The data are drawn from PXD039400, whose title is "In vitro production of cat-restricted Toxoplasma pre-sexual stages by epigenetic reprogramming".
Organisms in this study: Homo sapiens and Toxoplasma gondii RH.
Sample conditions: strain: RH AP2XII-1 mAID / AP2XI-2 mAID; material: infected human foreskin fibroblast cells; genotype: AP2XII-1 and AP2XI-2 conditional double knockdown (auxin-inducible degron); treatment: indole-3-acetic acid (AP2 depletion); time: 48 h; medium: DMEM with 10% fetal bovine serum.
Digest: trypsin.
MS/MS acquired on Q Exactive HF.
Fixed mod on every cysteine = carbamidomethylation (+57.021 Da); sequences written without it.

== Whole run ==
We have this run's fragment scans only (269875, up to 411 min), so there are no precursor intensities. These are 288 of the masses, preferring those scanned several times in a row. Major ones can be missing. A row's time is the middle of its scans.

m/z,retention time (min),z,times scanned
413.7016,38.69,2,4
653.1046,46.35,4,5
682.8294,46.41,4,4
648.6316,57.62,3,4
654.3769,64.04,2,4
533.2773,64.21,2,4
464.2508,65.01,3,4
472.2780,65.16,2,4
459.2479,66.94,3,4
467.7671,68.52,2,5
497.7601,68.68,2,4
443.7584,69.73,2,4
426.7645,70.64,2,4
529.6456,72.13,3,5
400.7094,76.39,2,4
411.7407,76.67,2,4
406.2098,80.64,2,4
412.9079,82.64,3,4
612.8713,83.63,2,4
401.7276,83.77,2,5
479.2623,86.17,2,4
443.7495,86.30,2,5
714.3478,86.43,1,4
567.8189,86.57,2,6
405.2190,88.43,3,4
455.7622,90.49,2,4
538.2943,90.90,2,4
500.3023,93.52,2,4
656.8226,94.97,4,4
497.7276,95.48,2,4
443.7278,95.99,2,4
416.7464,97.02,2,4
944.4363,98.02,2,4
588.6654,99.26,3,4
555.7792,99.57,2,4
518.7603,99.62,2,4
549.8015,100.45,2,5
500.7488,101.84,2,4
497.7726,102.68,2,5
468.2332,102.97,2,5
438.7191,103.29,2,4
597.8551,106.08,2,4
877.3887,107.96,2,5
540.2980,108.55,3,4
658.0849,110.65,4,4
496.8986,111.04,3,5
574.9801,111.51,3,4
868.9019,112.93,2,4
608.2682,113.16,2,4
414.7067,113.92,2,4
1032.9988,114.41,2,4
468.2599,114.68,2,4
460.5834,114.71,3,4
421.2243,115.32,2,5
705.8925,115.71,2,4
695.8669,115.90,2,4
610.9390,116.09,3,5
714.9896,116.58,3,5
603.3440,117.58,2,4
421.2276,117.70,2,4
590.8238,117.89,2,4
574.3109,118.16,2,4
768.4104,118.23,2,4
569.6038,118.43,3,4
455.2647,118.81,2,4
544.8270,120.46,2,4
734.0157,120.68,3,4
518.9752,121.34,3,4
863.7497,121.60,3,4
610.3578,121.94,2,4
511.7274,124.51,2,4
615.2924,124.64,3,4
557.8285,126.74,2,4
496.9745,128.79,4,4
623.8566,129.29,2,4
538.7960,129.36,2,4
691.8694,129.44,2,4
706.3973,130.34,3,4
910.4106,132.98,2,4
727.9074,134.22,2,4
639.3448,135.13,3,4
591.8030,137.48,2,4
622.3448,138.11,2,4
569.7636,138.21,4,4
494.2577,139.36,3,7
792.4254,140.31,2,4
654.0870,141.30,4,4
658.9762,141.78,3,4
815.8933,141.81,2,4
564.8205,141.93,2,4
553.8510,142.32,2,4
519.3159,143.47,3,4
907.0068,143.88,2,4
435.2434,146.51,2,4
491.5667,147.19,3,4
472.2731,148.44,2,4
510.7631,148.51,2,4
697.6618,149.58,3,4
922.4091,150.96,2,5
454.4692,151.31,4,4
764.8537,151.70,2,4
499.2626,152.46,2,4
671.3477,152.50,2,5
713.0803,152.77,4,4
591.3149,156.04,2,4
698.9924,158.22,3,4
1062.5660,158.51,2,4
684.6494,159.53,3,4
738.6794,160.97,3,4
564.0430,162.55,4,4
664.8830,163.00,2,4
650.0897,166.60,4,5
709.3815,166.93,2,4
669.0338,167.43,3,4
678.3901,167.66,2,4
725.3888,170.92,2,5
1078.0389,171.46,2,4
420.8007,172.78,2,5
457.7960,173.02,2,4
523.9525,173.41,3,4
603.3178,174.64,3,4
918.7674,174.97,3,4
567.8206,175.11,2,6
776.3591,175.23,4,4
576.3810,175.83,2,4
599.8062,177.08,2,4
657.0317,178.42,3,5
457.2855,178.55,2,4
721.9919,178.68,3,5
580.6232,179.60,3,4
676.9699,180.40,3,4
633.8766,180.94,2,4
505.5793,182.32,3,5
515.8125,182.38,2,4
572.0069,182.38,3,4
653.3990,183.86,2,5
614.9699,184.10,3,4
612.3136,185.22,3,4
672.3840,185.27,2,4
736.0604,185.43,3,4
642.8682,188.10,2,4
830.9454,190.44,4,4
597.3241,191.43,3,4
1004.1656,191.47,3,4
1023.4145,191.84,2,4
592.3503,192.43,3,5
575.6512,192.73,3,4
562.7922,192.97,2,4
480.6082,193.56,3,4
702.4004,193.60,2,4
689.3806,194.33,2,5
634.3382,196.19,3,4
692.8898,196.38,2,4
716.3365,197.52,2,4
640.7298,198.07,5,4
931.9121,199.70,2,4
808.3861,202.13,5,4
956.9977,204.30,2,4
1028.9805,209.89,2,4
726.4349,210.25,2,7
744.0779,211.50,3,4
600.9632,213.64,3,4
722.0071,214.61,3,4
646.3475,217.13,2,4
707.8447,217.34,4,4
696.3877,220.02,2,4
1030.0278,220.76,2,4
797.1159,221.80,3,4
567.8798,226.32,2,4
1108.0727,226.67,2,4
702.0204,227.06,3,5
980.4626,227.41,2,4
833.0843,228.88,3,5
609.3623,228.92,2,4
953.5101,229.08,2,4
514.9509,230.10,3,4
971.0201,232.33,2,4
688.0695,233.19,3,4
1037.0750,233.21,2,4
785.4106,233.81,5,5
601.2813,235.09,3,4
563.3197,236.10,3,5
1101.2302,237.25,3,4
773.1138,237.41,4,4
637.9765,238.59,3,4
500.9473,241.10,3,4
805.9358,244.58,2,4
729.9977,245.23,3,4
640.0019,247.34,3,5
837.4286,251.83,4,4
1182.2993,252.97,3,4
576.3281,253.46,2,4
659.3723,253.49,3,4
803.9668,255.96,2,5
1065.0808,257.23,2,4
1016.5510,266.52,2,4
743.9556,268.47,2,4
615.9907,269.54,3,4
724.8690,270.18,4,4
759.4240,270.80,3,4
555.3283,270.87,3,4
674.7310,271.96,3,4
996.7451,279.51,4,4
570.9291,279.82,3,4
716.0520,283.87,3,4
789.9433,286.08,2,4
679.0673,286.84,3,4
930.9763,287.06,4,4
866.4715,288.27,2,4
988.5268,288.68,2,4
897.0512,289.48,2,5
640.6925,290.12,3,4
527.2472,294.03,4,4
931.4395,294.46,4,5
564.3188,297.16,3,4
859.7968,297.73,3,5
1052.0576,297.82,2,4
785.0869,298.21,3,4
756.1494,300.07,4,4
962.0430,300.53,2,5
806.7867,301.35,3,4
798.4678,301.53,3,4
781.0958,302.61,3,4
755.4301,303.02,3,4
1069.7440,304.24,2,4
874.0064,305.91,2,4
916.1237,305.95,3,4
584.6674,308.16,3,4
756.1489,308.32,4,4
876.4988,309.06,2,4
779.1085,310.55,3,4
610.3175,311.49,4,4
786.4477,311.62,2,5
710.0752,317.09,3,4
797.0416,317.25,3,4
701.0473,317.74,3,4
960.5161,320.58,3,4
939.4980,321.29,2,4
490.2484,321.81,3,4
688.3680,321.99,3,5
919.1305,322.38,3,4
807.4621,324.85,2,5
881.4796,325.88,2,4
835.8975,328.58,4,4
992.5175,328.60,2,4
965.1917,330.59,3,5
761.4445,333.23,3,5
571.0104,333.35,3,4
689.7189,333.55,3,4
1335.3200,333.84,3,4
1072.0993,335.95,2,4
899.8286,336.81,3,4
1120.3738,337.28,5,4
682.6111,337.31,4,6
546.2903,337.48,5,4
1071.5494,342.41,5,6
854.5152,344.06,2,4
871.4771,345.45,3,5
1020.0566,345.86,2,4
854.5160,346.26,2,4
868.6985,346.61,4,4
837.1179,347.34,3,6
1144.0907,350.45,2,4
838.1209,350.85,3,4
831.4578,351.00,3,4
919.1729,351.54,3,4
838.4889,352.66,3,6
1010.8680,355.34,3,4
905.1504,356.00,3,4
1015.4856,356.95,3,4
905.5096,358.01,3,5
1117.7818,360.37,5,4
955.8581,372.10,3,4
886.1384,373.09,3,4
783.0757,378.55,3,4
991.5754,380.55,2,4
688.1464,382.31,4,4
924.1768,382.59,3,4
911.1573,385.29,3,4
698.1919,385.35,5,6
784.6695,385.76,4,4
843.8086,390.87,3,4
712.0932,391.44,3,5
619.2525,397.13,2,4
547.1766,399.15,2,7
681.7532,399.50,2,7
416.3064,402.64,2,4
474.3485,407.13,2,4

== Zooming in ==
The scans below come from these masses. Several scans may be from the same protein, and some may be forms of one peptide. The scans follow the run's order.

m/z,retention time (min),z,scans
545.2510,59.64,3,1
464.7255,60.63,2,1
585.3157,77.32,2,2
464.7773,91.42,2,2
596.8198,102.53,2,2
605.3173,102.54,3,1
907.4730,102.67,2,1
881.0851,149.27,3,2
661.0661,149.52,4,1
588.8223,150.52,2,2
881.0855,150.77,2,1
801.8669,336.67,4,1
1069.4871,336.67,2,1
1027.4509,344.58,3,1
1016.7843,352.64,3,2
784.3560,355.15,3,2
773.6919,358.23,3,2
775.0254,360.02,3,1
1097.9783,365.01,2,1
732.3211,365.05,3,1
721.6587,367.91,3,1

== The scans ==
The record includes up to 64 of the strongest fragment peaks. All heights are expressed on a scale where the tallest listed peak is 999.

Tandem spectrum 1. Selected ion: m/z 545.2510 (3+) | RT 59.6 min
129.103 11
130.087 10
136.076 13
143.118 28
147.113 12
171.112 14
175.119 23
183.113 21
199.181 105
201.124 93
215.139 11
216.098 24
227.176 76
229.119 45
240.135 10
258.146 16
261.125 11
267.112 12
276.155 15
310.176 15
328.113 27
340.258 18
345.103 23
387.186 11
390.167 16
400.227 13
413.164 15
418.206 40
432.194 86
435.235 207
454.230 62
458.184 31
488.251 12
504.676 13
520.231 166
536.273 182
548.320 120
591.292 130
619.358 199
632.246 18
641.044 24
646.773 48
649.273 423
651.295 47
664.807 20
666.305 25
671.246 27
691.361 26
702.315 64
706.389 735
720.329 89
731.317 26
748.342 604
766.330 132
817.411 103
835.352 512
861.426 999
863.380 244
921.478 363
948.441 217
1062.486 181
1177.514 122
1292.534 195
Suggested sequence: IDLDDNIDEHGSYK
ID confidence: firm
Lower-ranked matches: -
Labelled peaks:
m/z 835.352: y(7)
m/z 948.441: y(8)
m/z 1292.534: y(11)
m/z 1062.486: y(9)
m/z 591.292: y(5)
m/z 1177.514: y(10)
m/z 201.124: a(2)
m/z 720.329: y(6)
m/z 702.315: y(6)-H2O
m/z 454.230: y(4)
m/z 646.773: y(11)(2+)
m/z 229.119: b(2)
m/z 345.103: int. DDN
m/z 310.176: y(2)
m/z 136.076: Y immonium
m/z 147.113: y(1)
m/z 129.103: y(1)-H2O
m/z 130.087: y(1)-NH3

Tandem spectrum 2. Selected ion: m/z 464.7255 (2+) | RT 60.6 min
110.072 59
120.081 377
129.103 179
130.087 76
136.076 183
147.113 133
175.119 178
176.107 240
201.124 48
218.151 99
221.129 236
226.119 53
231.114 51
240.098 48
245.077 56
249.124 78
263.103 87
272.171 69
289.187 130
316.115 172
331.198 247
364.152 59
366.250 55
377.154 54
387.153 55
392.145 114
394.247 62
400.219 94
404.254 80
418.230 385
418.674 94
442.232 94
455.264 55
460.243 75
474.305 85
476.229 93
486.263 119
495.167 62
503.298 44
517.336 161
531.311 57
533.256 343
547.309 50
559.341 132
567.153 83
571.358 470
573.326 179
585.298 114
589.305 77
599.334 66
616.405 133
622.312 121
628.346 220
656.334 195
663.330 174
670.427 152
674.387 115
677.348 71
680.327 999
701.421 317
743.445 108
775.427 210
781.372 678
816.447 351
Suggested sequence: FTFDEAAK
ID confidence: firm
Lower-ranked matches: -
Labelled peaks:
m/z 680.327: y(6)
m/z 781.372: y(7)
m/z 418.230: y(4)
m/z 120.081: F immonium
m/z 533.256: y(5)
m/z 221.129: a(2)
m/z 129.103: y(1)-H2O
m/z 316.115: int. DEA
m/z 147.113: y(1)
m/z 289.187: y(3)
m/z 392.145: int. FDE
m/z 218.151: y(2)
m/z 400.219: y(4)-H2O
m/z 249.124: b(2)
m/z 130.087: y(1)-NH3
m/z 364.152: int. TFD
m/z 387.153: int. DEAA
m/z 231.114: b(2)-H2O
m/z 201.124: y(2)-NH3

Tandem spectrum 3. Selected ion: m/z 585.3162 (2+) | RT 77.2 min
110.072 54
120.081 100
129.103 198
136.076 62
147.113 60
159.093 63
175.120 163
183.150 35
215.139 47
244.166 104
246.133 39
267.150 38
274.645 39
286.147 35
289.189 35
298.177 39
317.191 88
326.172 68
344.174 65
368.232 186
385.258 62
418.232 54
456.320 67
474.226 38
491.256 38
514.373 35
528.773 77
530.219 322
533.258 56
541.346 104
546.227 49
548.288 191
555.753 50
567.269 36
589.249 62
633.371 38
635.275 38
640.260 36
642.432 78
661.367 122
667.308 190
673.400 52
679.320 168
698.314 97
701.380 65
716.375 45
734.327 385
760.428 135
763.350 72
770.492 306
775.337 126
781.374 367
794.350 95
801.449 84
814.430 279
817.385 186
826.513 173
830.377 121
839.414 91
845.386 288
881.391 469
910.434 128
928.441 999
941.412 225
Against scan 2, this peptide measures about 241.18 Da heavier. Shared peaks include that scan's y(1), y(3), y(4), y(5) and y(7).
Suggested sequence: IKFTFDEAAK
ID confidence: firm
Lower-ranked matches: -
Labelled peaks:
m/z 928.441: y(8)
m/z 781.374: y(7)
m/z 129.103: y(1)-H2O
m/z 910.434: y(8)-H2O
m/z 120.081: F immonium
m/z 528.773: y(9)(2+)
m/z 147.113: y(1)
m/z 533.258: y(5)
m/z 418.232: y(4)
m/z 289.189: y(3)

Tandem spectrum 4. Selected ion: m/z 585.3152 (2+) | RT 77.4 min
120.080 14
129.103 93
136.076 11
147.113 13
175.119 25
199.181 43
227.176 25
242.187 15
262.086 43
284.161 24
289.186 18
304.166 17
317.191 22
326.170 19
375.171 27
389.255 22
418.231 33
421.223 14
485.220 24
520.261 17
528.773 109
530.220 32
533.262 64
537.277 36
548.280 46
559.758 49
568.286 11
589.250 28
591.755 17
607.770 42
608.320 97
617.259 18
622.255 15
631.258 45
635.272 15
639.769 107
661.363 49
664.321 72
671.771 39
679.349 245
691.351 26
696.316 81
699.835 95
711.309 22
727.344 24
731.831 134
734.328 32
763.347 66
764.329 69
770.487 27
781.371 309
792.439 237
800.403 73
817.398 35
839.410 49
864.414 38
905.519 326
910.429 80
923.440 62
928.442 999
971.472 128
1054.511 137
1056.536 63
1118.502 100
Same precursor as scan 3 and at about the same time. Recurring here: that scan's y(1), y(3), y(4), y(5), y(7), y(8) and y(9)(2+).
Suggested sequence: IKFTFDEAAK
ID confidence: firm
Lower-ranked matches: -
Labelled peaks:
m/z 928.442: y(8)
m/z 781.371: y(7)
m/z 528.773: y(9)(2+)
m/z 129.103: y(1)-H2O
m/z 910.429: y(8)-H2O
m/z 533.262: y(5)
m/z 1056.536: y(9)
m/z 864.414: b(7)-NH3
m/z 418.231: y(4)
m/z 389.255: b(3)
m/z 289.186: y(3)
m/z 520.261: y(9)-NH3(2+)
m/z 242.187: b(2)
m/z 120.080: F immonium
m/z 147.113: y(1)
Probably co-isolated: TCLLAAYAQR [z=2] - y(1) 175.119, b(2) 262.086, b(3) 375.171, y(4) 537.277, y(5) 608.320, y(6) 679.349, y(7) 792.439, y(8) 905.519

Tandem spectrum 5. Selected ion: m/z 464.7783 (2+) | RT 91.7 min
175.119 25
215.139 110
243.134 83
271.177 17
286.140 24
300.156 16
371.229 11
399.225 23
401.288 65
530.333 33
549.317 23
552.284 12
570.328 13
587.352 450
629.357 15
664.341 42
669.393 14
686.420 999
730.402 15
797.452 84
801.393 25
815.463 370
Suggested sequence: LEVGEIIR
ID confidence: firm
Lower-ranked matches: -
Labelled peaks:
m/z 686.420: y(6)
m/z 587.352: y(5)
m/z 815.463: y(7)
m/z 215.139: a(2)
m/z 797.452: y(7)-H2O
m/z 243.134: b(2)
m/z 401.288: y(3)
m/z 530.333: y(4)
m/z 175.119: y(1)
m/z 286.140: int. EVG
m/z 399.225: b(4)
m/z 271.177: y(2)-NH3
m/z 300.156: int. GEI
m/z 669.393: y(6)-NH3
m/z 570.328: y(5)-NH3
m/z 371.229: a(4)

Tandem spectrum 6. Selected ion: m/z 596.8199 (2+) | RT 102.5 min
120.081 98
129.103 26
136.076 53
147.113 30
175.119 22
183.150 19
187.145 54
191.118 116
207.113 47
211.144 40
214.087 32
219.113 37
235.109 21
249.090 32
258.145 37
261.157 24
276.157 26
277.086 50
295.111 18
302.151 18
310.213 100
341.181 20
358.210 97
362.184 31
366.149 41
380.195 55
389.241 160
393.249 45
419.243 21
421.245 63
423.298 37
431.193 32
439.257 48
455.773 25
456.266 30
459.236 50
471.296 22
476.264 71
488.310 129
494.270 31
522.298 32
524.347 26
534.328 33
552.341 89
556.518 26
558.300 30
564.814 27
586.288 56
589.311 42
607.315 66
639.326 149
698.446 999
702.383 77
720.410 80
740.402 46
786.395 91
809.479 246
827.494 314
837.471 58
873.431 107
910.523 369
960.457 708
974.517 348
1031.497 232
Suggested sequence: AFM(+15.99)EPLVLEK
ID confidence: firm
Lower-ranked matches: -
Labelled peaks:
m/z 698.446: y(6)
m/z 910.523: y(8)-CH4SO
m/z 974.517: y(8)
m/z 827.494: y(7)
m/z 809.479: y(7)-H2O
m/z 389.241: y(3)
m/z 488.310: y(4)
m/z 191.118: a(2)
m/z 310.213: int. PLV
m/z 120.081: F immonium
m/z 786.395: b(7)-H2O
m/z 552.341: int. PLVLE
m/z 277.086: int. M(+15.99)E
m/z 439.257: int. EPLV
m/z 740.402: b(7)-CH4SO
m/z 366.149: b(3)
m/z 211.144: int. PL
m/z 423.298: int. PLVL
m/z 219.113: b(2)
m/z 258.145: y(2)-H2O
m/z 249.090: int. M(+15.99)E-CO
m/z 431.193: b(4)-CH4SO
m/z 147.113: y(1)
m/z 129.103: y(1)-H2O
m/z 276.157: y(2)
m/z 183.150: int. PL-CO
m/z 295.111: int. FM(+15.99)
m/z 302.151: b(3)-CH4SO
Probably co-isolated: YASSFYGPFR [z=2] - y(1) 175.119, b(2) 235.109, y(3) 419.243, y(4) 476.264, y(5) 639.326, y(7) 873.431, y(8) 960.457, y(9) 1031.497

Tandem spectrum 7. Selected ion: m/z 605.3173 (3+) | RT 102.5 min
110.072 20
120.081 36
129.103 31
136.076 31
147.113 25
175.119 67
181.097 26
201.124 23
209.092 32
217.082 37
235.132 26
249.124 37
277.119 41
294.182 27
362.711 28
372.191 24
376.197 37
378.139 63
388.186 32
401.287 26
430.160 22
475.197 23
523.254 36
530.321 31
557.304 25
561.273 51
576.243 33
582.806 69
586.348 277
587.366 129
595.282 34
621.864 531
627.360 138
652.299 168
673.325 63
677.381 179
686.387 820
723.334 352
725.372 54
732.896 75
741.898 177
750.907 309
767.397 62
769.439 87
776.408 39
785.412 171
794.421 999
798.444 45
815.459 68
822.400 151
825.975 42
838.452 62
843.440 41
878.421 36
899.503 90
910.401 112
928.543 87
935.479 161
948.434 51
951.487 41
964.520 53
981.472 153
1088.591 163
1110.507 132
Compared with scan 5, this peptide measures about 885.39 Da heavier. Shared peaks include that scan's y(1), y(3), y(4) and y(7).
Suggested sequence: EPSEEASRLEVGEIIR
ID confidence: firm
Lower-ranked matches: -
Labelled peaks:
m/z 794.421: y(14)(2+)
m/z 686.387: y(12)(2+)
m/z 621.864: y(11)(2+)
m/z 750.907: y(13)(2+)
m/z 586.348: y(10)(2+)
m/z 677.381: y(12)-H2O(2+)
m/z 741.898: y(13)-H2O(2+)
m/z 785.412: y(14)-H2O(2+)
m/z 981.472: b(9)-H2O
m/z 1110.507: b(10)-H2O
m/z 928.543: y(8)
m/z 815.459: y(7)
m/z 175.119: y(1)
m/z 798.444: y(7)-NH3
m/z 217.082: int. SE
m/z 209.092: b(2)-H2O
m/z 530.321: y(4)
m/z 294.182: y(5)(2+)
m/z 401.287: y(3)

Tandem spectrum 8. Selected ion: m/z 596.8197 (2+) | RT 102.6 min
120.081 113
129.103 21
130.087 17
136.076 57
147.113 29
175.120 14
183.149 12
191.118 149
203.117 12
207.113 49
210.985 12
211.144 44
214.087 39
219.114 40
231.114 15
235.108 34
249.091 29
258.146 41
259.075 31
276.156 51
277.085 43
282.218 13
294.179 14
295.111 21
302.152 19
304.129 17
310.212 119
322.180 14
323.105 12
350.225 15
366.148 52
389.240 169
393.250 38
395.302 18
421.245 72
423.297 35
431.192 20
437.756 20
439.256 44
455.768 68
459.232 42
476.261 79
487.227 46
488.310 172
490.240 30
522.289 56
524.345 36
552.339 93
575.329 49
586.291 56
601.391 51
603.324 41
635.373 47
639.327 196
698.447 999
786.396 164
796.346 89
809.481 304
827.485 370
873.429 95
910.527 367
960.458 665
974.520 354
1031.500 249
Same precursor as scan 6 and at about the same time. Shared peaks include that scan's b(3), y(1), y(2), y(3), y(4), y(6), y(7) and y(8).
Suggested sequence: AFM(+15.99)EPLVLEK
ID confidence: firm
Lower-ranked matches: -
Labelled peaks:
m/z 698.447: y(6)
m/z 827.485: y(7)
m/z 910.527: y(8)-CH4SO
m/z 974.520: y(8)
m/z 809.481: y(7)-H2O
m/z 488.310: y(4)
m/z 389.240: y(3)
m/z 786.396: b(7)-H2O
m/z 191.118: a(2)
m/z 310.212: int. PLV
m/z 120.081: F immonium
m/z 552.339: int. PLVLE
m/z 366.148: b(3)
m/z 601.391: y(5)
m/z 276.156: y(2)
m/z 211.144: int. PL
m/z 439.256: int. EPLV
m/z 277.085: int. M(+15.99)E
m/z 258.146: y(2)-H2O
m/z 219.114: b(2)
m/z 423.297: int. PLVL
m/z 259.075: int. M(+15.99)E-H2O
m/z 249.091: int. M(+15.99)E-CO
m/z 147.113: y(1)
m/z 129.103: y(1)-H2O
m/z 295.111: int. FM(+15.99)
m/z 431.192: b(4)-CH4SO
m/z 302.152: b(3)-CH4SO
m/z 130.087: y(1)-NH3
m/z 183.149: int. PL-CO
Probably co-isolated: YASSFYGPFR [z=2] - y(1) 175.120, b(2) 235.108, y(4) 476.261, y(5) 639.327, y(7) 873.429, y(8) 960.458, y(9) 1031.500

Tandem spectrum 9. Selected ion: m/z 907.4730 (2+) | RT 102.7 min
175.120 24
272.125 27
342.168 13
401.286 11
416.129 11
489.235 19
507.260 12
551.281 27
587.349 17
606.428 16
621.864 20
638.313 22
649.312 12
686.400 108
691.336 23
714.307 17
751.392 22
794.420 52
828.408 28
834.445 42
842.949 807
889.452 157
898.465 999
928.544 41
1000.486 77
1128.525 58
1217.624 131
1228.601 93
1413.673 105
The same neutral mass as scan 7, at another charge and at about the same time. The peaks in common include that scan's y(1), y(3), y(8), y(11)(2+) and y(14)(2+).
Suggested sequence: EPSEEASRLEVGEIIR
ID confidence: firm
Lower-ranked matches: -
Labelled peaks:
m/z 898.465: precursor-H2O(2+)
m/z 842.949: y(15)(2+)
m/z 1413.673: b(13)
m/z 1128.525: b(10)
m/z 794.420: y(14)(2+)
m/z 834.445: y(15)-NH3(2+)
m/z 928.544: y(8)
m/z 175.120: y(1)
m/z 621.864: y(11)(2+)
m/z 587.349: y(5)
m/z 401.286: y(3)

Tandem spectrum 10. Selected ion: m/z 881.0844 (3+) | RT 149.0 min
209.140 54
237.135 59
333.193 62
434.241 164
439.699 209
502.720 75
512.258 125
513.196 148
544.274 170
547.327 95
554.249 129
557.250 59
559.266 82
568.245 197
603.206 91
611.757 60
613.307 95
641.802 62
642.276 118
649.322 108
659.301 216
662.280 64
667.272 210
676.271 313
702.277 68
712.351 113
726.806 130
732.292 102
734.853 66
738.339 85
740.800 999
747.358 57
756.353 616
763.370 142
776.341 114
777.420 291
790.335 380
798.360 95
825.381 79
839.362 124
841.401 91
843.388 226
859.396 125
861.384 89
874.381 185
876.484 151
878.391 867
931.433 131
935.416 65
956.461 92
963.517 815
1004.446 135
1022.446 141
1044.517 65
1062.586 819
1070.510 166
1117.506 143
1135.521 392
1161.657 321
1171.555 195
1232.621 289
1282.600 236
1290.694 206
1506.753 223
Suggested sequence: HVQFHNDPCSEEVVSVTEITWK
ID confidence: firm
Lower-ranked matches: -
Labelled peaks:
m/z 740.800: b(12)(2+)
m/z 878.391: b(7)
m/z 1062.586: y(9)
m/z 963.517: y(8)
m/z 790.335: b(13)(2+)
m/z 1161.657: y(10)
m/z 777.420: y(6)
m/z 667.272: b(11)-H2O(2+)
m/z 439.699: b(7)(2+)
m/z 1290.694: y(11)
m/z 568.245: b(9)(2+)
m/z 874.381: b(15)-H2O(2+)
m/z 434.241: y(3)
m/z 876.484: y(7)
m/z 763.370: b(6)
m/z 931.433: y(16)-NH3(2+)
m/z 512.258: b(4)
m/z 649.322: b(5)
m/z 732.292: b(12)-NH3(2+)
m/z 547.327: y(4)
m/z 603.206: int. PCSEE
m/z 702.277: int. PCSEEV
m/z 333.193: y(2)
m/z 611.757: b(10)(2+)
m/z 237.135: b(2)
m/z 209.140: a(2)

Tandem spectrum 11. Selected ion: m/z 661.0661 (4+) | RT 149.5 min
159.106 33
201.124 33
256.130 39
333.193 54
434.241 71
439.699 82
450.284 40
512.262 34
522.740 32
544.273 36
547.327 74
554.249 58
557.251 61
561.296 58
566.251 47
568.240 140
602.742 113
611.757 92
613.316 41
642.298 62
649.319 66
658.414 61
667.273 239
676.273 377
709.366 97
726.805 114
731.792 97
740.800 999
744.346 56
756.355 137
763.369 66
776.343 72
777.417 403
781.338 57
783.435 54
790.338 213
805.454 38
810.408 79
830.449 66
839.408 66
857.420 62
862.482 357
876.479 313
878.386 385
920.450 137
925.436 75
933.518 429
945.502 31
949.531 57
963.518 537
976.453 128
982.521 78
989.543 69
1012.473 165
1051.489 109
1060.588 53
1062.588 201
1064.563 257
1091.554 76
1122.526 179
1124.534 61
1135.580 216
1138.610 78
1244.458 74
The same neutral mass as scan 10, in a different charge state. Shared peaks include scan 10's b(13)(2+), y(2), y(3), y(4), y(6), y(7), y(8) and y(9).
Suggested sequence: HVQFHNDPCSEEVVSVTEITWK
ID confidence: firm
Lower-ranked matches: -
Labelled peaks:
m/z 740.800: b(12)(2+)
m/z 963.518: y(8)
m/z 777.417: y(6)
m/z 878.386: b(7)
m/z 676.273: b(11)(2+)
m/z 876.479: y(7)
m/z 667.273: b(11)-H2O(2+)
m/z 790.338: b(13)(2+)
m/z 1062.588: y(9)
m/z 568.240: b(9)(2+)
m/z 602.742: b(10)-H2O(2+)
m/z 731.792: b(12)-H2O(2+)
m/z 611.757: b(10)(2+)
m/z 439.699: b(7)(2+)
m/z 547.327: y(4)
m/z 434.241: y(3)
m/z 649.319: b(5)
m/z 763.369: b(6)
m/z 781.338: b(13)-H2O(2+)
m/z 333.193: y(2)
m/z 512.262: b(4)
m/z 201.124: int. VT
m/z 945.502: y(8)-H2O

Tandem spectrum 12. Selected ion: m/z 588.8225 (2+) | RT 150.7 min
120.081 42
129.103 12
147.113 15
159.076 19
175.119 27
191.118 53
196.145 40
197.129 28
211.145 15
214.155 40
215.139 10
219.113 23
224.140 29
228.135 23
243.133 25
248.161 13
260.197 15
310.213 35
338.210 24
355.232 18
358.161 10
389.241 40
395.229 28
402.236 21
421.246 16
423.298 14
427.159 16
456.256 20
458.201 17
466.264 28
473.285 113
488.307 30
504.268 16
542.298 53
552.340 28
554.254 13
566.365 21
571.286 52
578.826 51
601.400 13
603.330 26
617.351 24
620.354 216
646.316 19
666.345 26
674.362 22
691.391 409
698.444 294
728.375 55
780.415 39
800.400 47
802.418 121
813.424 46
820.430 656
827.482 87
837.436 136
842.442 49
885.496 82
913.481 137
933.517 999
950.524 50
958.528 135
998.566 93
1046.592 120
Compared with scan 8, this peptide measures about 15.99 Da lighter. The peaks in common include scan 8's b(2), y(1), y(3), y(4), y(5), y(6) and y(7). Shifted by that mass: scan 8's y(8) to 958.528.
Suggested sequence: AFMEPLVLEK
ID confidence: good
Lower-ranked matches: -
Labelled peaks:
m/z 698.444: y(6)
m/z 958.528: y(8)
m/z 827.482: y(7)
m/z 191.118: a(2)
m/z 120.081: F immonium
m/z 389.241: y(3)
m/z 488.307: y(4)
m/z 219.113: b(2)
m/z 147.113: y(1)
m/z 601.400: y(5)
m/z 129.103: y(1)-H2O

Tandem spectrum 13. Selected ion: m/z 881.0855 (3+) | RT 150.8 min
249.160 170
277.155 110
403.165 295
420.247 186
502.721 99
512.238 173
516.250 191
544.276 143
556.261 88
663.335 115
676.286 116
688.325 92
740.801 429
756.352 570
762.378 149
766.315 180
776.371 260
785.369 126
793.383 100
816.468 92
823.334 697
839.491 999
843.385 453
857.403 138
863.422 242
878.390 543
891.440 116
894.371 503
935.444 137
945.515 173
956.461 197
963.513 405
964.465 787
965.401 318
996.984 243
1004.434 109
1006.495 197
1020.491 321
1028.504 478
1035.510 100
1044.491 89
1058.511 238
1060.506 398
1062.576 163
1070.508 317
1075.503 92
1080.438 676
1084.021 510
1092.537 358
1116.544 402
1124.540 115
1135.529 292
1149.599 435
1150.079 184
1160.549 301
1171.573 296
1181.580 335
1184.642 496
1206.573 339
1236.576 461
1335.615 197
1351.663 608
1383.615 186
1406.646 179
Same neutral mass as scan 11, in a different charge state. Shared peaks include that scan's b(7), b(11)(2+), b(12)(2+), y(8) and y(9).
Suggested sequence: HVQFHNDPCSEEVVSVTEITWK
ID confidence: good
Lower-ranked matches: -
Labelled peaks:
m/z 878.390: b(7)
m/z 740.801: b(12)(2+)
m/z 963.513: y(8)
m/z 996.984: y(17)(2+)
m/z 945.515: y(8)-H2O
m/z 1062.576: y(9)
m/z 676.286: b(11)(2+)
Probably co-isolated: SQNLSPTELDTAFGVDAAGNCDTTR [z=3] - y(6) 766.315, y(7) 823.334, b(8) 857.403, y(8) 894.371, y(10) 1080.438

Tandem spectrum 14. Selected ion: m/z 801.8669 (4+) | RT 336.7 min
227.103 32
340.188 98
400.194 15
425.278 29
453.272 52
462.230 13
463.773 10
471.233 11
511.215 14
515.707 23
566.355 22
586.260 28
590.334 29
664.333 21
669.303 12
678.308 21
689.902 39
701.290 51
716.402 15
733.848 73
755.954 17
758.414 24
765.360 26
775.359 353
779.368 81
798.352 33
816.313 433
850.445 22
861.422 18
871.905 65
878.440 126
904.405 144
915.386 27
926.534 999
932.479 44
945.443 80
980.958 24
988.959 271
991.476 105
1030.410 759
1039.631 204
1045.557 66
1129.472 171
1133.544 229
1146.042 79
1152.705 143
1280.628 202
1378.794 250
Suggested sequence: RAGDADDDVDVVSFFEWFTKEPSEEASR
ID confidence: firm
Lower-ranked matches: -
Labelled peaks:
m/z 1030.410: b(10)
m/z 816.313: b(8)
m/z 775.359: y(7)
m/z 988.959: y(16)(2+)
m/z 1133.544: y(10)
m/z 1280.628: y(11)
m/z 1129.472: b(11)
m/z 904.405: y(8)
m/z 945.443: y(15)(2+)
m/z 733.848: y(12)(2+)
m/z 871.905: y(14)(2+)
m/z 701.290: b(7)
m/z 227.103: int. EP
m/z 586.260: b(6)
m/z 915.386: b(9)
m/z 515.707: b(10)(2+)
m/z 678.308: y(6)
m/z 400.194: b(4)
m/z 462.230: y(4)
m/z 471.233: b(5)

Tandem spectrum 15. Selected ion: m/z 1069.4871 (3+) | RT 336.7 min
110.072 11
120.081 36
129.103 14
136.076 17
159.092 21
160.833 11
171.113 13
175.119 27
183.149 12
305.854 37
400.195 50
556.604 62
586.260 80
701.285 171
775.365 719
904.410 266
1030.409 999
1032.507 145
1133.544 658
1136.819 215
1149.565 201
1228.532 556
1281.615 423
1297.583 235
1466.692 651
Suggested sequence: RAGDADDDVDVVSFFEWFTKEPSEEASR selected as M+2
ID confidence: good
Lower-ranked matches: -
Labelled peaks:
m/z 1030.409: b(10)
m/z 775.365: y(7)
m/z 1133.544: y(10)
m/z 1466.692: y(12)
m/z 904.410: y(8)
m/z 701.285: b(7)
m/z 1032.507: y(9)
m/z 586.260: b(6)
m/z 400.195: b(4)
m/z 120.081: F immonium
m/z 175.119: y(1)
m/z 159.092: W immonium

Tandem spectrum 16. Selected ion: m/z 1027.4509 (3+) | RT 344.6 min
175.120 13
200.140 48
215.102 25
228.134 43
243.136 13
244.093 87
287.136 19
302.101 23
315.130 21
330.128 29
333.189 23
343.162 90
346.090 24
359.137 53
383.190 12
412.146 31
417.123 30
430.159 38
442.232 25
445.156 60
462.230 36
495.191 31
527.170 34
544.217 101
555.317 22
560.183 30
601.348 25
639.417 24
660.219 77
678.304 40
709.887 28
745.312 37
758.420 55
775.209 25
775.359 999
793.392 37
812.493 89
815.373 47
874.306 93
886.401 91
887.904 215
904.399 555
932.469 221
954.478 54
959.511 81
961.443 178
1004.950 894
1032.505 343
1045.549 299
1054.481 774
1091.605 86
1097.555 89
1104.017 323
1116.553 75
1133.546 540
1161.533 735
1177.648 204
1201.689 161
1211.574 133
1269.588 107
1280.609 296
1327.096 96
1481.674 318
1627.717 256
Compared with scan 14, the neutral mass is about 124.11 Da lighter. The peaks in common include scan 14's y(4), y(6), y(7), y(8), y(10) and y(11).
Suggested sequence: AGDADDDVDVVSFFEW(+31.99)FTKEPSEEASR
ID confidence: good
Lower-ranked matches: -
Labelled peaks:
m/z 775.359: y(7)
m/z 1004.950: y(16)(2+)
m/z 1054.481: y(17)(2+)
m/z 1161.533: y(19)(2+)
m/z 904.399: y(8)
m/z 1133.546: y(10)
m/z 1032.505: y(9)
m/z 1104.017: y(18)(2+)
m/z 1481.674: y(12)-NH3
m/z 1280.609: y(11)
m/z 1627.717: y(13)
m/z 887.904: y(14)(2+)
m/z 961.443: y(15)(2+)
m/z 874.306: b(9)
m/z 886.401: y(8)-H2O
m/z 244.093: b(3)
m/z 660.219: b(7)
m/z 445.156: int. DDDV
m/z 678.304: y(6)
m/z 430.159: b(5)
m/z 462.230: y(4)
m/z 527.170: b(6)-H2O
m/z 412.146: b(5)-H2O
m/z 495.191: int. FEW(+31.99)
m/z 417.123: int. DADD
m/z 330.128: int. DDV
m/z 215.102: int. DV
m/z 442.232: int. KEPS
m/z 346.090: int. DDD
m/z 302.101: int. DAD
m/z 333.189: y(3)
m/z 315.130: b(4)
m/z 287.136: y(5)-H2O(2+)
m/z 175.120: y(1)

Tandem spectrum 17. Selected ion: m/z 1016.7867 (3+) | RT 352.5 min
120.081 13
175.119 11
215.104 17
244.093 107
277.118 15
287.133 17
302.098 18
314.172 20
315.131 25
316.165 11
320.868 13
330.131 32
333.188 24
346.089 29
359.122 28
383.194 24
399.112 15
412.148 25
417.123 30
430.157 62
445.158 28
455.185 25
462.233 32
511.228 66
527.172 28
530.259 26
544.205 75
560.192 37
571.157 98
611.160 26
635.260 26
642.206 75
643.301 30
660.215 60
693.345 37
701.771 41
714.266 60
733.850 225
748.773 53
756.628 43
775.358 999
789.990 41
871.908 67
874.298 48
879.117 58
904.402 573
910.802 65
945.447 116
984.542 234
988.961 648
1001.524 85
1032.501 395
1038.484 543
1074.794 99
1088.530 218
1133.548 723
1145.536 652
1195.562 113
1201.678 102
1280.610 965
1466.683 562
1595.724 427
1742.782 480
Relative to scan 16, this peptide measures about 31.99 Da lighter. The peaks in common include that scan's y(1), y(3), y(4), y(7), y(8), y(9), y(10) and y(11). Shifted by that mass, divided by the ion's charge: that scan's y(13) to 1595.724, y(14)(2+) to 871.908, y(15)(2+) to 945.447, y(16)(2+) to 988.961, y(17)(2+) to 1038.484.
Suggested sequence: AGDADDDVDVVSFFEWFTKEPSEEASR
ID confidence: firm
Lower-ranked matches: -
Labelled peaks:
m/z 775.358: y(7)
m/z 1280.610: y(11)
m/z 1133.548: y(10)
m/z 1145.536: y(19)(2+)
m/z 988.961: y(16)(2+)
m/z 904.402: y(8)
m/z 1466.683: y(12)
m/z 1038.484: y(17)(2+)
m/z 1742.782: y(14)
m/z 1595.724: y(13)
m/z 1032.501: y(9)
m/z 733.850: y(12)(2+)
m/z 945.447: y(15)(2+)
m/z 244.093: b(3)
m/z 642.206: b(7)-H2O
m/z 871.908: y(14)(2+)
m/z 430.157: b(5)
m/z 660.215: b(7)
m/z 874.298: b(9)
m/z 462.233: y(4)
m/z 330.131: int. DDV
m/z 417.123: int. DADD
m/z 346.089: int. DDD
m/z 359.122: int. GDAD
m/z 527.172: b(6)-H2O
m/z 445.158: int. DDDV
m/z 412.148: b(5)-H2O
m/z 315.131: b(4)
m/z 333.188: y(3)
m/z 314.172: int. VDV
m/z 302.098: int. DAD
m/z 215.104: int. DV
m/z 287.133: y(5)-H2O(2+)
m/z 277.118: int. FE
m/z 120.081: F immonium
m/z 175.119: y(1)
m/z 316.165: y(3)-NH3

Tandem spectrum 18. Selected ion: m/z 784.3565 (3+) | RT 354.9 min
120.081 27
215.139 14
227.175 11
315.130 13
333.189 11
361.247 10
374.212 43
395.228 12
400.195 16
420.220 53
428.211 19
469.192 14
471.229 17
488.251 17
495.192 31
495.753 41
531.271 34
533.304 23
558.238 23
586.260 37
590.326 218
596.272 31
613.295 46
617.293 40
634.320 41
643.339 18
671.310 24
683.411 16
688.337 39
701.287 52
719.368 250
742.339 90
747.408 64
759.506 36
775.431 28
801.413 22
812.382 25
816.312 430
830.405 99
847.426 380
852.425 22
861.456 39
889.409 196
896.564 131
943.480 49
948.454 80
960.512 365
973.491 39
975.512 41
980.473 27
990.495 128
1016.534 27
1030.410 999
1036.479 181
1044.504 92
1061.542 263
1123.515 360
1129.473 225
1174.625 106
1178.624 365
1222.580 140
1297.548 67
Compared with scan 14, the neutral mass is about 853.39 Da lighter. The peaks in common include scan 14's b(4), b(5), b(6), b(7), b(8), b(10) and b(11).
Suggested sequence: RAGDADDDVDVVSFFEW(+31.99)FTK
ID confidence: good
Lower-ranked matches: -
Labelled peaks:
m/z 1030.410: b(10)
m/z 816.312: b(8)
m/z 1123.515: y(8)
m/z 1129.473: b(11)
m/z 889.409: y(6)
m/z 1036.479: y(7)
m/z 1222.580: y(9)
m/z 742.339: y(5)
m/z 1297.548: b(13)-H2O
m/z 701.287: b(7)
m/z 613.295: y(4)
m/z 586.260: b(6)
m/z 596.272: y(4)-NH3
m/z 495.192: int. FEW(+31.99)
m/z 120.081: F immonium
m/z 471.229: b(5)
m/z 400.195: b(4)
m/z 315.130: int. AGDA
m/z 395.228: y(3)

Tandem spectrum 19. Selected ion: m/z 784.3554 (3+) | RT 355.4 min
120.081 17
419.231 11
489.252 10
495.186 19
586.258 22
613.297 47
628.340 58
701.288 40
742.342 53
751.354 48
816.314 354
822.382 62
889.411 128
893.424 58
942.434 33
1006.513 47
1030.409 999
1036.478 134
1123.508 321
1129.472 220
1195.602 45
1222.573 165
Same precursor as scan 18. Recurring here: that scan's b(10), b(11), y(4), y(5), y(6), y(7), y(8) and y(9).
Suggested sequence: RAGDADDDVDVVSFFEW(+31.99)FTK
ID confidence: good
Lower-ranked matches: -
Labelled peaks:
m/z 1030.409: b(10)
m/z 816.314: b(8)
m/z 1123.508: y(8)
m/z 1129.472: b(11)
m/z 1222.573: y(9)
m/z 1036.478: y(7)
m/z 889.411: y(6)
m/z 742.342: y(5)
m/z 613.297: y(4)
m/z 701.288: b(7)
m/z 586.258: b(6)
m/z 495.186: int. FEW(+31.99)
m/z 120.081: F immonium

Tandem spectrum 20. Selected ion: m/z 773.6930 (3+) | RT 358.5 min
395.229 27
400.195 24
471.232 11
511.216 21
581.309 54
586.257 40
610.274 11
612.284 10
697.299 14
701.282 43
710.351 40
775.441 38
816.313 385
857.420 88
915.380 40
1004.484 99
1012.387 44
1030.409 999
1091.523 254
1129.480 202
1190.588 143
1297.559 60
Against scan 19, the neutral mass is about 31.99 Da lighter. Shared peaks include scan 19's b(6), b(7), b(8), b(10) and b(11). Shifted by that mass: scan 19's y(4) to 581.309, y(5) to 710.351, y(6) to 857.420, y(7) to 1004.484, y(8) to 1091.523.
Suggested sequence: RAGDADDDVDVVSFFEWFTK
ID confidence: firm
Lower-ranked matches: -
Labelled peaks:
m/z 1030.409: b(10)
m/z 816.313: b(8)
m/z 1091.523: y(8)
m/z 1129.480: b(11)
m/z 1190.588: y(9)
m/z 1004.484: y(7)
m/z 857.420: y(6)
m/z 1297.559: b(13)-H2O
m/z 581.309: y(4)
m/z 701.282: b(7)
m/z 915.380: b(9)
m/z 586.257: b(6)
m/z 710.351: y(5)
m/z 395.229: y(3)
m/z 400.195: b(4)
m/z 511.216: int. SFFE
m/z 471.232: b(5)

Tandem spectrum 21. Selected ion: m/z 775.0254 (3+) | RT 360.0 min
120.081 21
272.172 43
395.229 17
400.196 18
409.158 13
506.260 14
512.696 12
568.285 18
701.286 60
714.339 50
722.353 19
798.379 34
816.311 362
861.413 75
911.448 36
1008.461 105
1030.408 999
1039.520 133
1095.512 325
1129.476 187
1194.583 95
Suggested sequence: RAGDADDDVDVVSFFEW(+3.99)FTK
ID confidence: tentative
Lower-ranked matches: -
Labelled peaks:
m/z 1030.408: b(10)
m/z 816.311: b(8)
m/z 1095.512: y(8)
m/z 1129.476: b(11)
m/z 1194.583: y(9)
m/z 861.413: y(6)
m/z 701.286: b(7)
m/z 120.081: F immonium
m/z 400.196: b(4)
m/z 395.229: y(3)

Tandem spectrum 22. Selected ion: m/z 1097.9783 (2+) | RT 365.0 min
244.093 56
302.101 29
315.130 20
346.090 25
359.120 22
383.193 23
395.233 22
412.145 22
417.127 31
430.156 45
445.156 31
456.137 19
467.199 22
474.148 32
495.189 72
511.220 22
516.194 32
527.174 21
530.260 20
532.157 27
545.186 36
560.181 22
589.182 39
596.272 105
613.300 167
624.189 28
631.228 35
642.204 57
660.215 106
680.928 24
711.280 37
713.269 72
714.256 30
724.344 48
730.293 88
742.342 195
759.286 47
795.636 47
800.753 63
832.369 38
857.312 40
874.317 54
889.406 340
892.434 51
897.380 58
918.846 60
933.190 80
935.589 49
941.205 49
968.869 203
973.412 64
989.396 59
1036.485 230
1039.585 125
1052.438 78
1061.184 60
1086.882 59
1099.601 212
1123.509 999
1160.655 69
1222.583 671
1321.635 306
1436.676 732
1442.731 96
Relative to scan 19, the neutral mass is about 156.10 Da lighter. The peaks in common include scan 19's y(4), y(5), y(6), y(7), y(8) and y(9). Moved by the same mass: scan 19's b(6) to 430.156 (b(5) here), b(7) to 545.186 (b(6) here), b(8) to 660.215 (b(7) here), b(10) to 874.317 (b(9) here).
Suggested sequence: AGDADDDVDVVSFFEW(+31.99)FTK
ID confidence: good
Lower-ranked matches: -
Labelled peaks:
m/z 1123.509: y(8)
m/z 1436.676: y(11)
m/z 1222.583: y(9)
m/z 889.406: y(6)
m/z 1321.635: y(10)
m/z 1036.485: y(7)
m/z 742.342: y(5)
m/z 613.300: y(4)
m/z 660.215: b(7)
m/z 596.272: y(4)-NH3
m/z 495.189: int. FEW(+31.99)
m/z 642.204: b(7)-H2O
m/z 244.093: b(3)
m/z 874.317: b(9)
m/z 724.344: y(5)-H2O
m/z 759.286: b(8)
m/z 430.156: b(5)
m/z 545.186: b(6)
m/z 417.127: int. DADD
m/z 445.156: int. DDDV
m/z 302.101: int. DAD
m/z 346.090: int. DDD
m/z 359.120: int. GDAD
m/z 511.220: int. SFFE
m/z 395.233: y(3)
m/z 412.145: b(5)-H2O
m/z 527.174: b(6)-H2O
m/z 315.130: b(4)

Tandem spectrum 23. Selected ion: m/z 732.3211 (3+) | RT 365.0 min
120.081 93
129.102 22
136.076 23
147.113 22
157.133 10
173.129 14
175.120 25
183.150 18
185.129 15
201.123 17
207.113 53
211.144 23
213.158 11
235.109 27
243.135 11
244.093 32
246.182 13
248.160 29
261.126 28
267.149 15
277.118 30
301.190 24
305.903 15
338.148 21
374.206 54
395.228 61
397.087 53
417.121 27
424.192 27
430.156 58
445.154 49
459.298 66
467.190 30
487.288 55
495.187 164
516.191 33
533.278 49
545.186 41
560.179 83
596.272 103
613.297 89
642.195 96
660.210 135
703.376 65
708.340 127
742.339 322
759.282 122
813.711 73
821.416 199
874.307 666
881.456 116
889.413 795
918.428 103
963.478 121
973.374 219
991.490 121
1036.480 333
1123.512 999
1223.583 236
Same neutral mass as scan 22, at another charge and at about the same time. Recurring here: scan 22's b(8), b(9), y(3), y(4), y(5), y(6), y(7) and y(8).
Suggested sequence: AGDADDDVDVVSFFEW(+31.99)FTK
ID confidence: good
Lower-ranked matches: -
Labelled peaks:
m/z 1123.512: y(8)
m/z 889.413: y(6)
m/z 874.307: b(9)
m/z 1036.480: y(7)
m/z 742.339: y(5)
m/z 973.374: b(10)
m/z 495.187: int. FEW(+31.99)
m/z 660.210: b(7)
m/z 759.282: b(8)
m/z 596.272: y(4)-NH3
m/z 642.195: b(7)-H2O
m/z 120.081: F immonium
m/z 613.297: y(4)
m/z 395.228: y(3)
m/z 430.156: b(5)
m/z 207.113: int. SF-CO
m/z 445.154: int. DDDV
m/z 545.186: b(6)
m/z 244.093: b(3)
m/z 467.190: int. W(+31.99)FT
m/z 277.118: int. FE
m/z 248.160: y(2)
m/z 235.109: int. SF
m/z 129.102: y(1)-H2O
m/z 147.113: y(1)

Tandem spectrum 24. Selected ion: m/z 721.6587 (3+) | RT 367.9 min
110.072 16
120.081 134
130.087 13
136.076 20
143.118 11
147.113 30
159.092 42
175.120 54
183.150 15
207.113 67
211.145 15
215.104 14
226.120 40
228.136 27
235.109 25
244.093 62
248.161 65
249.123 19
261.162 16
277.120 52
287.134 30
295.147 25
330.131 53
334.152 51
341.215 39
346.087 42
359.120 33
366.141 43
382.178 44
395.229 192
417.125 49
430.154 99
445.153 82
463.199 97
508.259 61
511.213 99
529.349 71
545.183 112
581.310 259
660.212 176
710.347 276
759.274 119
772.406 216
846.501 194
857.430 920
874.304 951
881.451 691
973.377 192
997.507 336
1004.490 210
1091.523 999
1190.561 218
Against scan 23, the neutral mass is about 31.99 Da lighter. Shared peaks include that scan's b(6), b(7), b(8), b(9), b(10), y(1), y(2) and y(3). Moved by the same mass: scan 23's y(4) to 581.310, y(5) to 710.347, y(6) to 857.430, y(7) to 1004.490, y(8) to 1091.523.
Suggested sequence: AGDADDDVDVVSFFEWFTK
ID confidence: firm
Lower-ranked matches: -
Labelled peaks:
m/z 1091.523: y(8)
m/z 874.304: b(9)
m/z 857.430: y(6)
m/z 710.347: y(5)
m/z 581.310: y(4)
m/z 1004.490: y(7)
m/z 973.377: b(10)
m/z 395.229: y(3)
m/z 660.212: b(7)
m/z 120.081: F immonium
m/z 759.274: b(8)
m/z 545.183: b(6)
m/z 430.154: b(5)
m/z 463.199: int. FEW
m/z 207.113: int. SF-CO
m/z 248.161: y(2)
m/z 244.093: b(3)
m/z 330.131: int. DDV
m/z 277.120: int. FE
m/z 417.125: int. DADD
m/z 382.178: int. SFF
m/z 159.092: W immonium
m/z 346.087: int. DDD
m/z 359.120: int. GDAD
m/z 147.113: y(1)
m/z 295.147: int. FF
m/z 235.109: int. SF
m/z 249.123: int. FT
m/z 215.104: int. DV
m/z 130.087: y(1)-NH3

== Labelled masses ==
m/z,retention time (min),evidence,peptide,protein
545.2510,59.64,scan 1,IDLDDNIDEHGSYK,Nucleosome assembly domain-containing protein (B9PTY1)
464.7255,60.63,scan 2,FTFDEAAK,Nucleosome assembly domain-containing protein (B9PTY1)
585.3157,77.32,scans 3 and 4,IKFTFDEAAK,Nucleosome assembly domain-containing protein (B9PTY1)
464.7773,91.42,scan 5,LEVGEIIR,Nucleosome assembly domain-containing protein (B9PTY1)
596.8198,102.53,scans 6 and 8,AFM(+15.99)EPLVLEK,Nucleosome assembly domain-containing protein (B9PTY1)
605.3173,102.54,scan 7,EPSEEASRLEVGEIIR,Nucleosome assembly domain-containing protein (B9PTY1)
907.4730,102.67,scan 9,EPSEEASRLEVGEIIR,Nucleosome assembly domain-containing protein (B9PTY1)
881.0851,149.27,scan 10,HVQFHNDPCSEEVVSVTEITWK,Nucleosome assembly domain-containing protein (B9PTY1)
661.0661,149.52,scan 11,HVQFHNDPCSEEVVSVTEITWK,Nucleosome assembly domain-containing protein (B9PTY1)
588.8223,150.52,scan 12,AFMEPLVLEK,Nucleosome assembly domain-containing protein (B9PTY1)
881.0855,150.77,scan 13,HVQFHNDPCSEEVVSVTEITWK,Nucleosome assembly domain-containing protein (B9PTY1)
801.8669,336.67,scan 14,RAGDADDDVDVVSFFEWFTKEPSEEASR,Nucleosome assembly domain-containing protein (B9PTY1)
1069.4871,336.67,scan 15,RAGDADDDVDVVSFFEWFTKEPSEEASR selected as M+2,Nucleosome assembly domain-containing protein (B9PTY1)
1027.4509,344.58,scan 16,AGDADDDVDVVSFFEW(+31.99)FTKEPSEEASR,Nucleosome assembly domain-containing protein (B9PTY1)
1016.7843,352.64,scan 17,AGDADDDVDVVSFFEWFTKEPSEEASR,Nucleosome assembly domain-containing protein (B9PTY1)
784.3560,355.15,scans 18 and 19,RAGDADDDVDVVSFFEW(+31.99)FTK,Nucleosome assembly domain-containing protein (B9PTY1)
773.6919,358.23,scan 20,RAGDADDDVDVVSFFEWFTK,Nucleosome assembly domain-containing protein (B9PTY1)
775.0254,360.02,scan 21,RAGDADDDVDVVSFFEW(+3.99)FTK (only a guess),"Nucleosome assembly domain-containing protein (B9PTY1), if the peptide is right"
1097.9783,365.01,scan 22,AGDADDDVDVVSFFEW(+31.99)FTK,Nucleosome assembly domain-containing protein (B9PTY1)
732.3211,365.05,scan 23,AGDADDDVDVVSFFEW(+31.99)FTK,Nucleosome assembly domain-containing protein (B9PTY1)
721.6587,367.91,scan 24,AGDADDDVDVVSFFEWFTK,Nucleosome assembly domain-containing protein (B9PTY1)

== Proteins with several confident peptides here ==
- Scans 1, 2, 3, 4, 5, 6, 7, 8, 9, 10, 11, 12, 13, 14, 15, 16, 17, 18, 19, 20, 22, 23 and 24: 11 peptides of Nucleosome assembly domain-containing protein (BN1205_082390, B9PTY1, Toxoplasma gondii). These scans cover residues 125-180 and 193-228 of its 281 residues. Scan 21 may belong here too.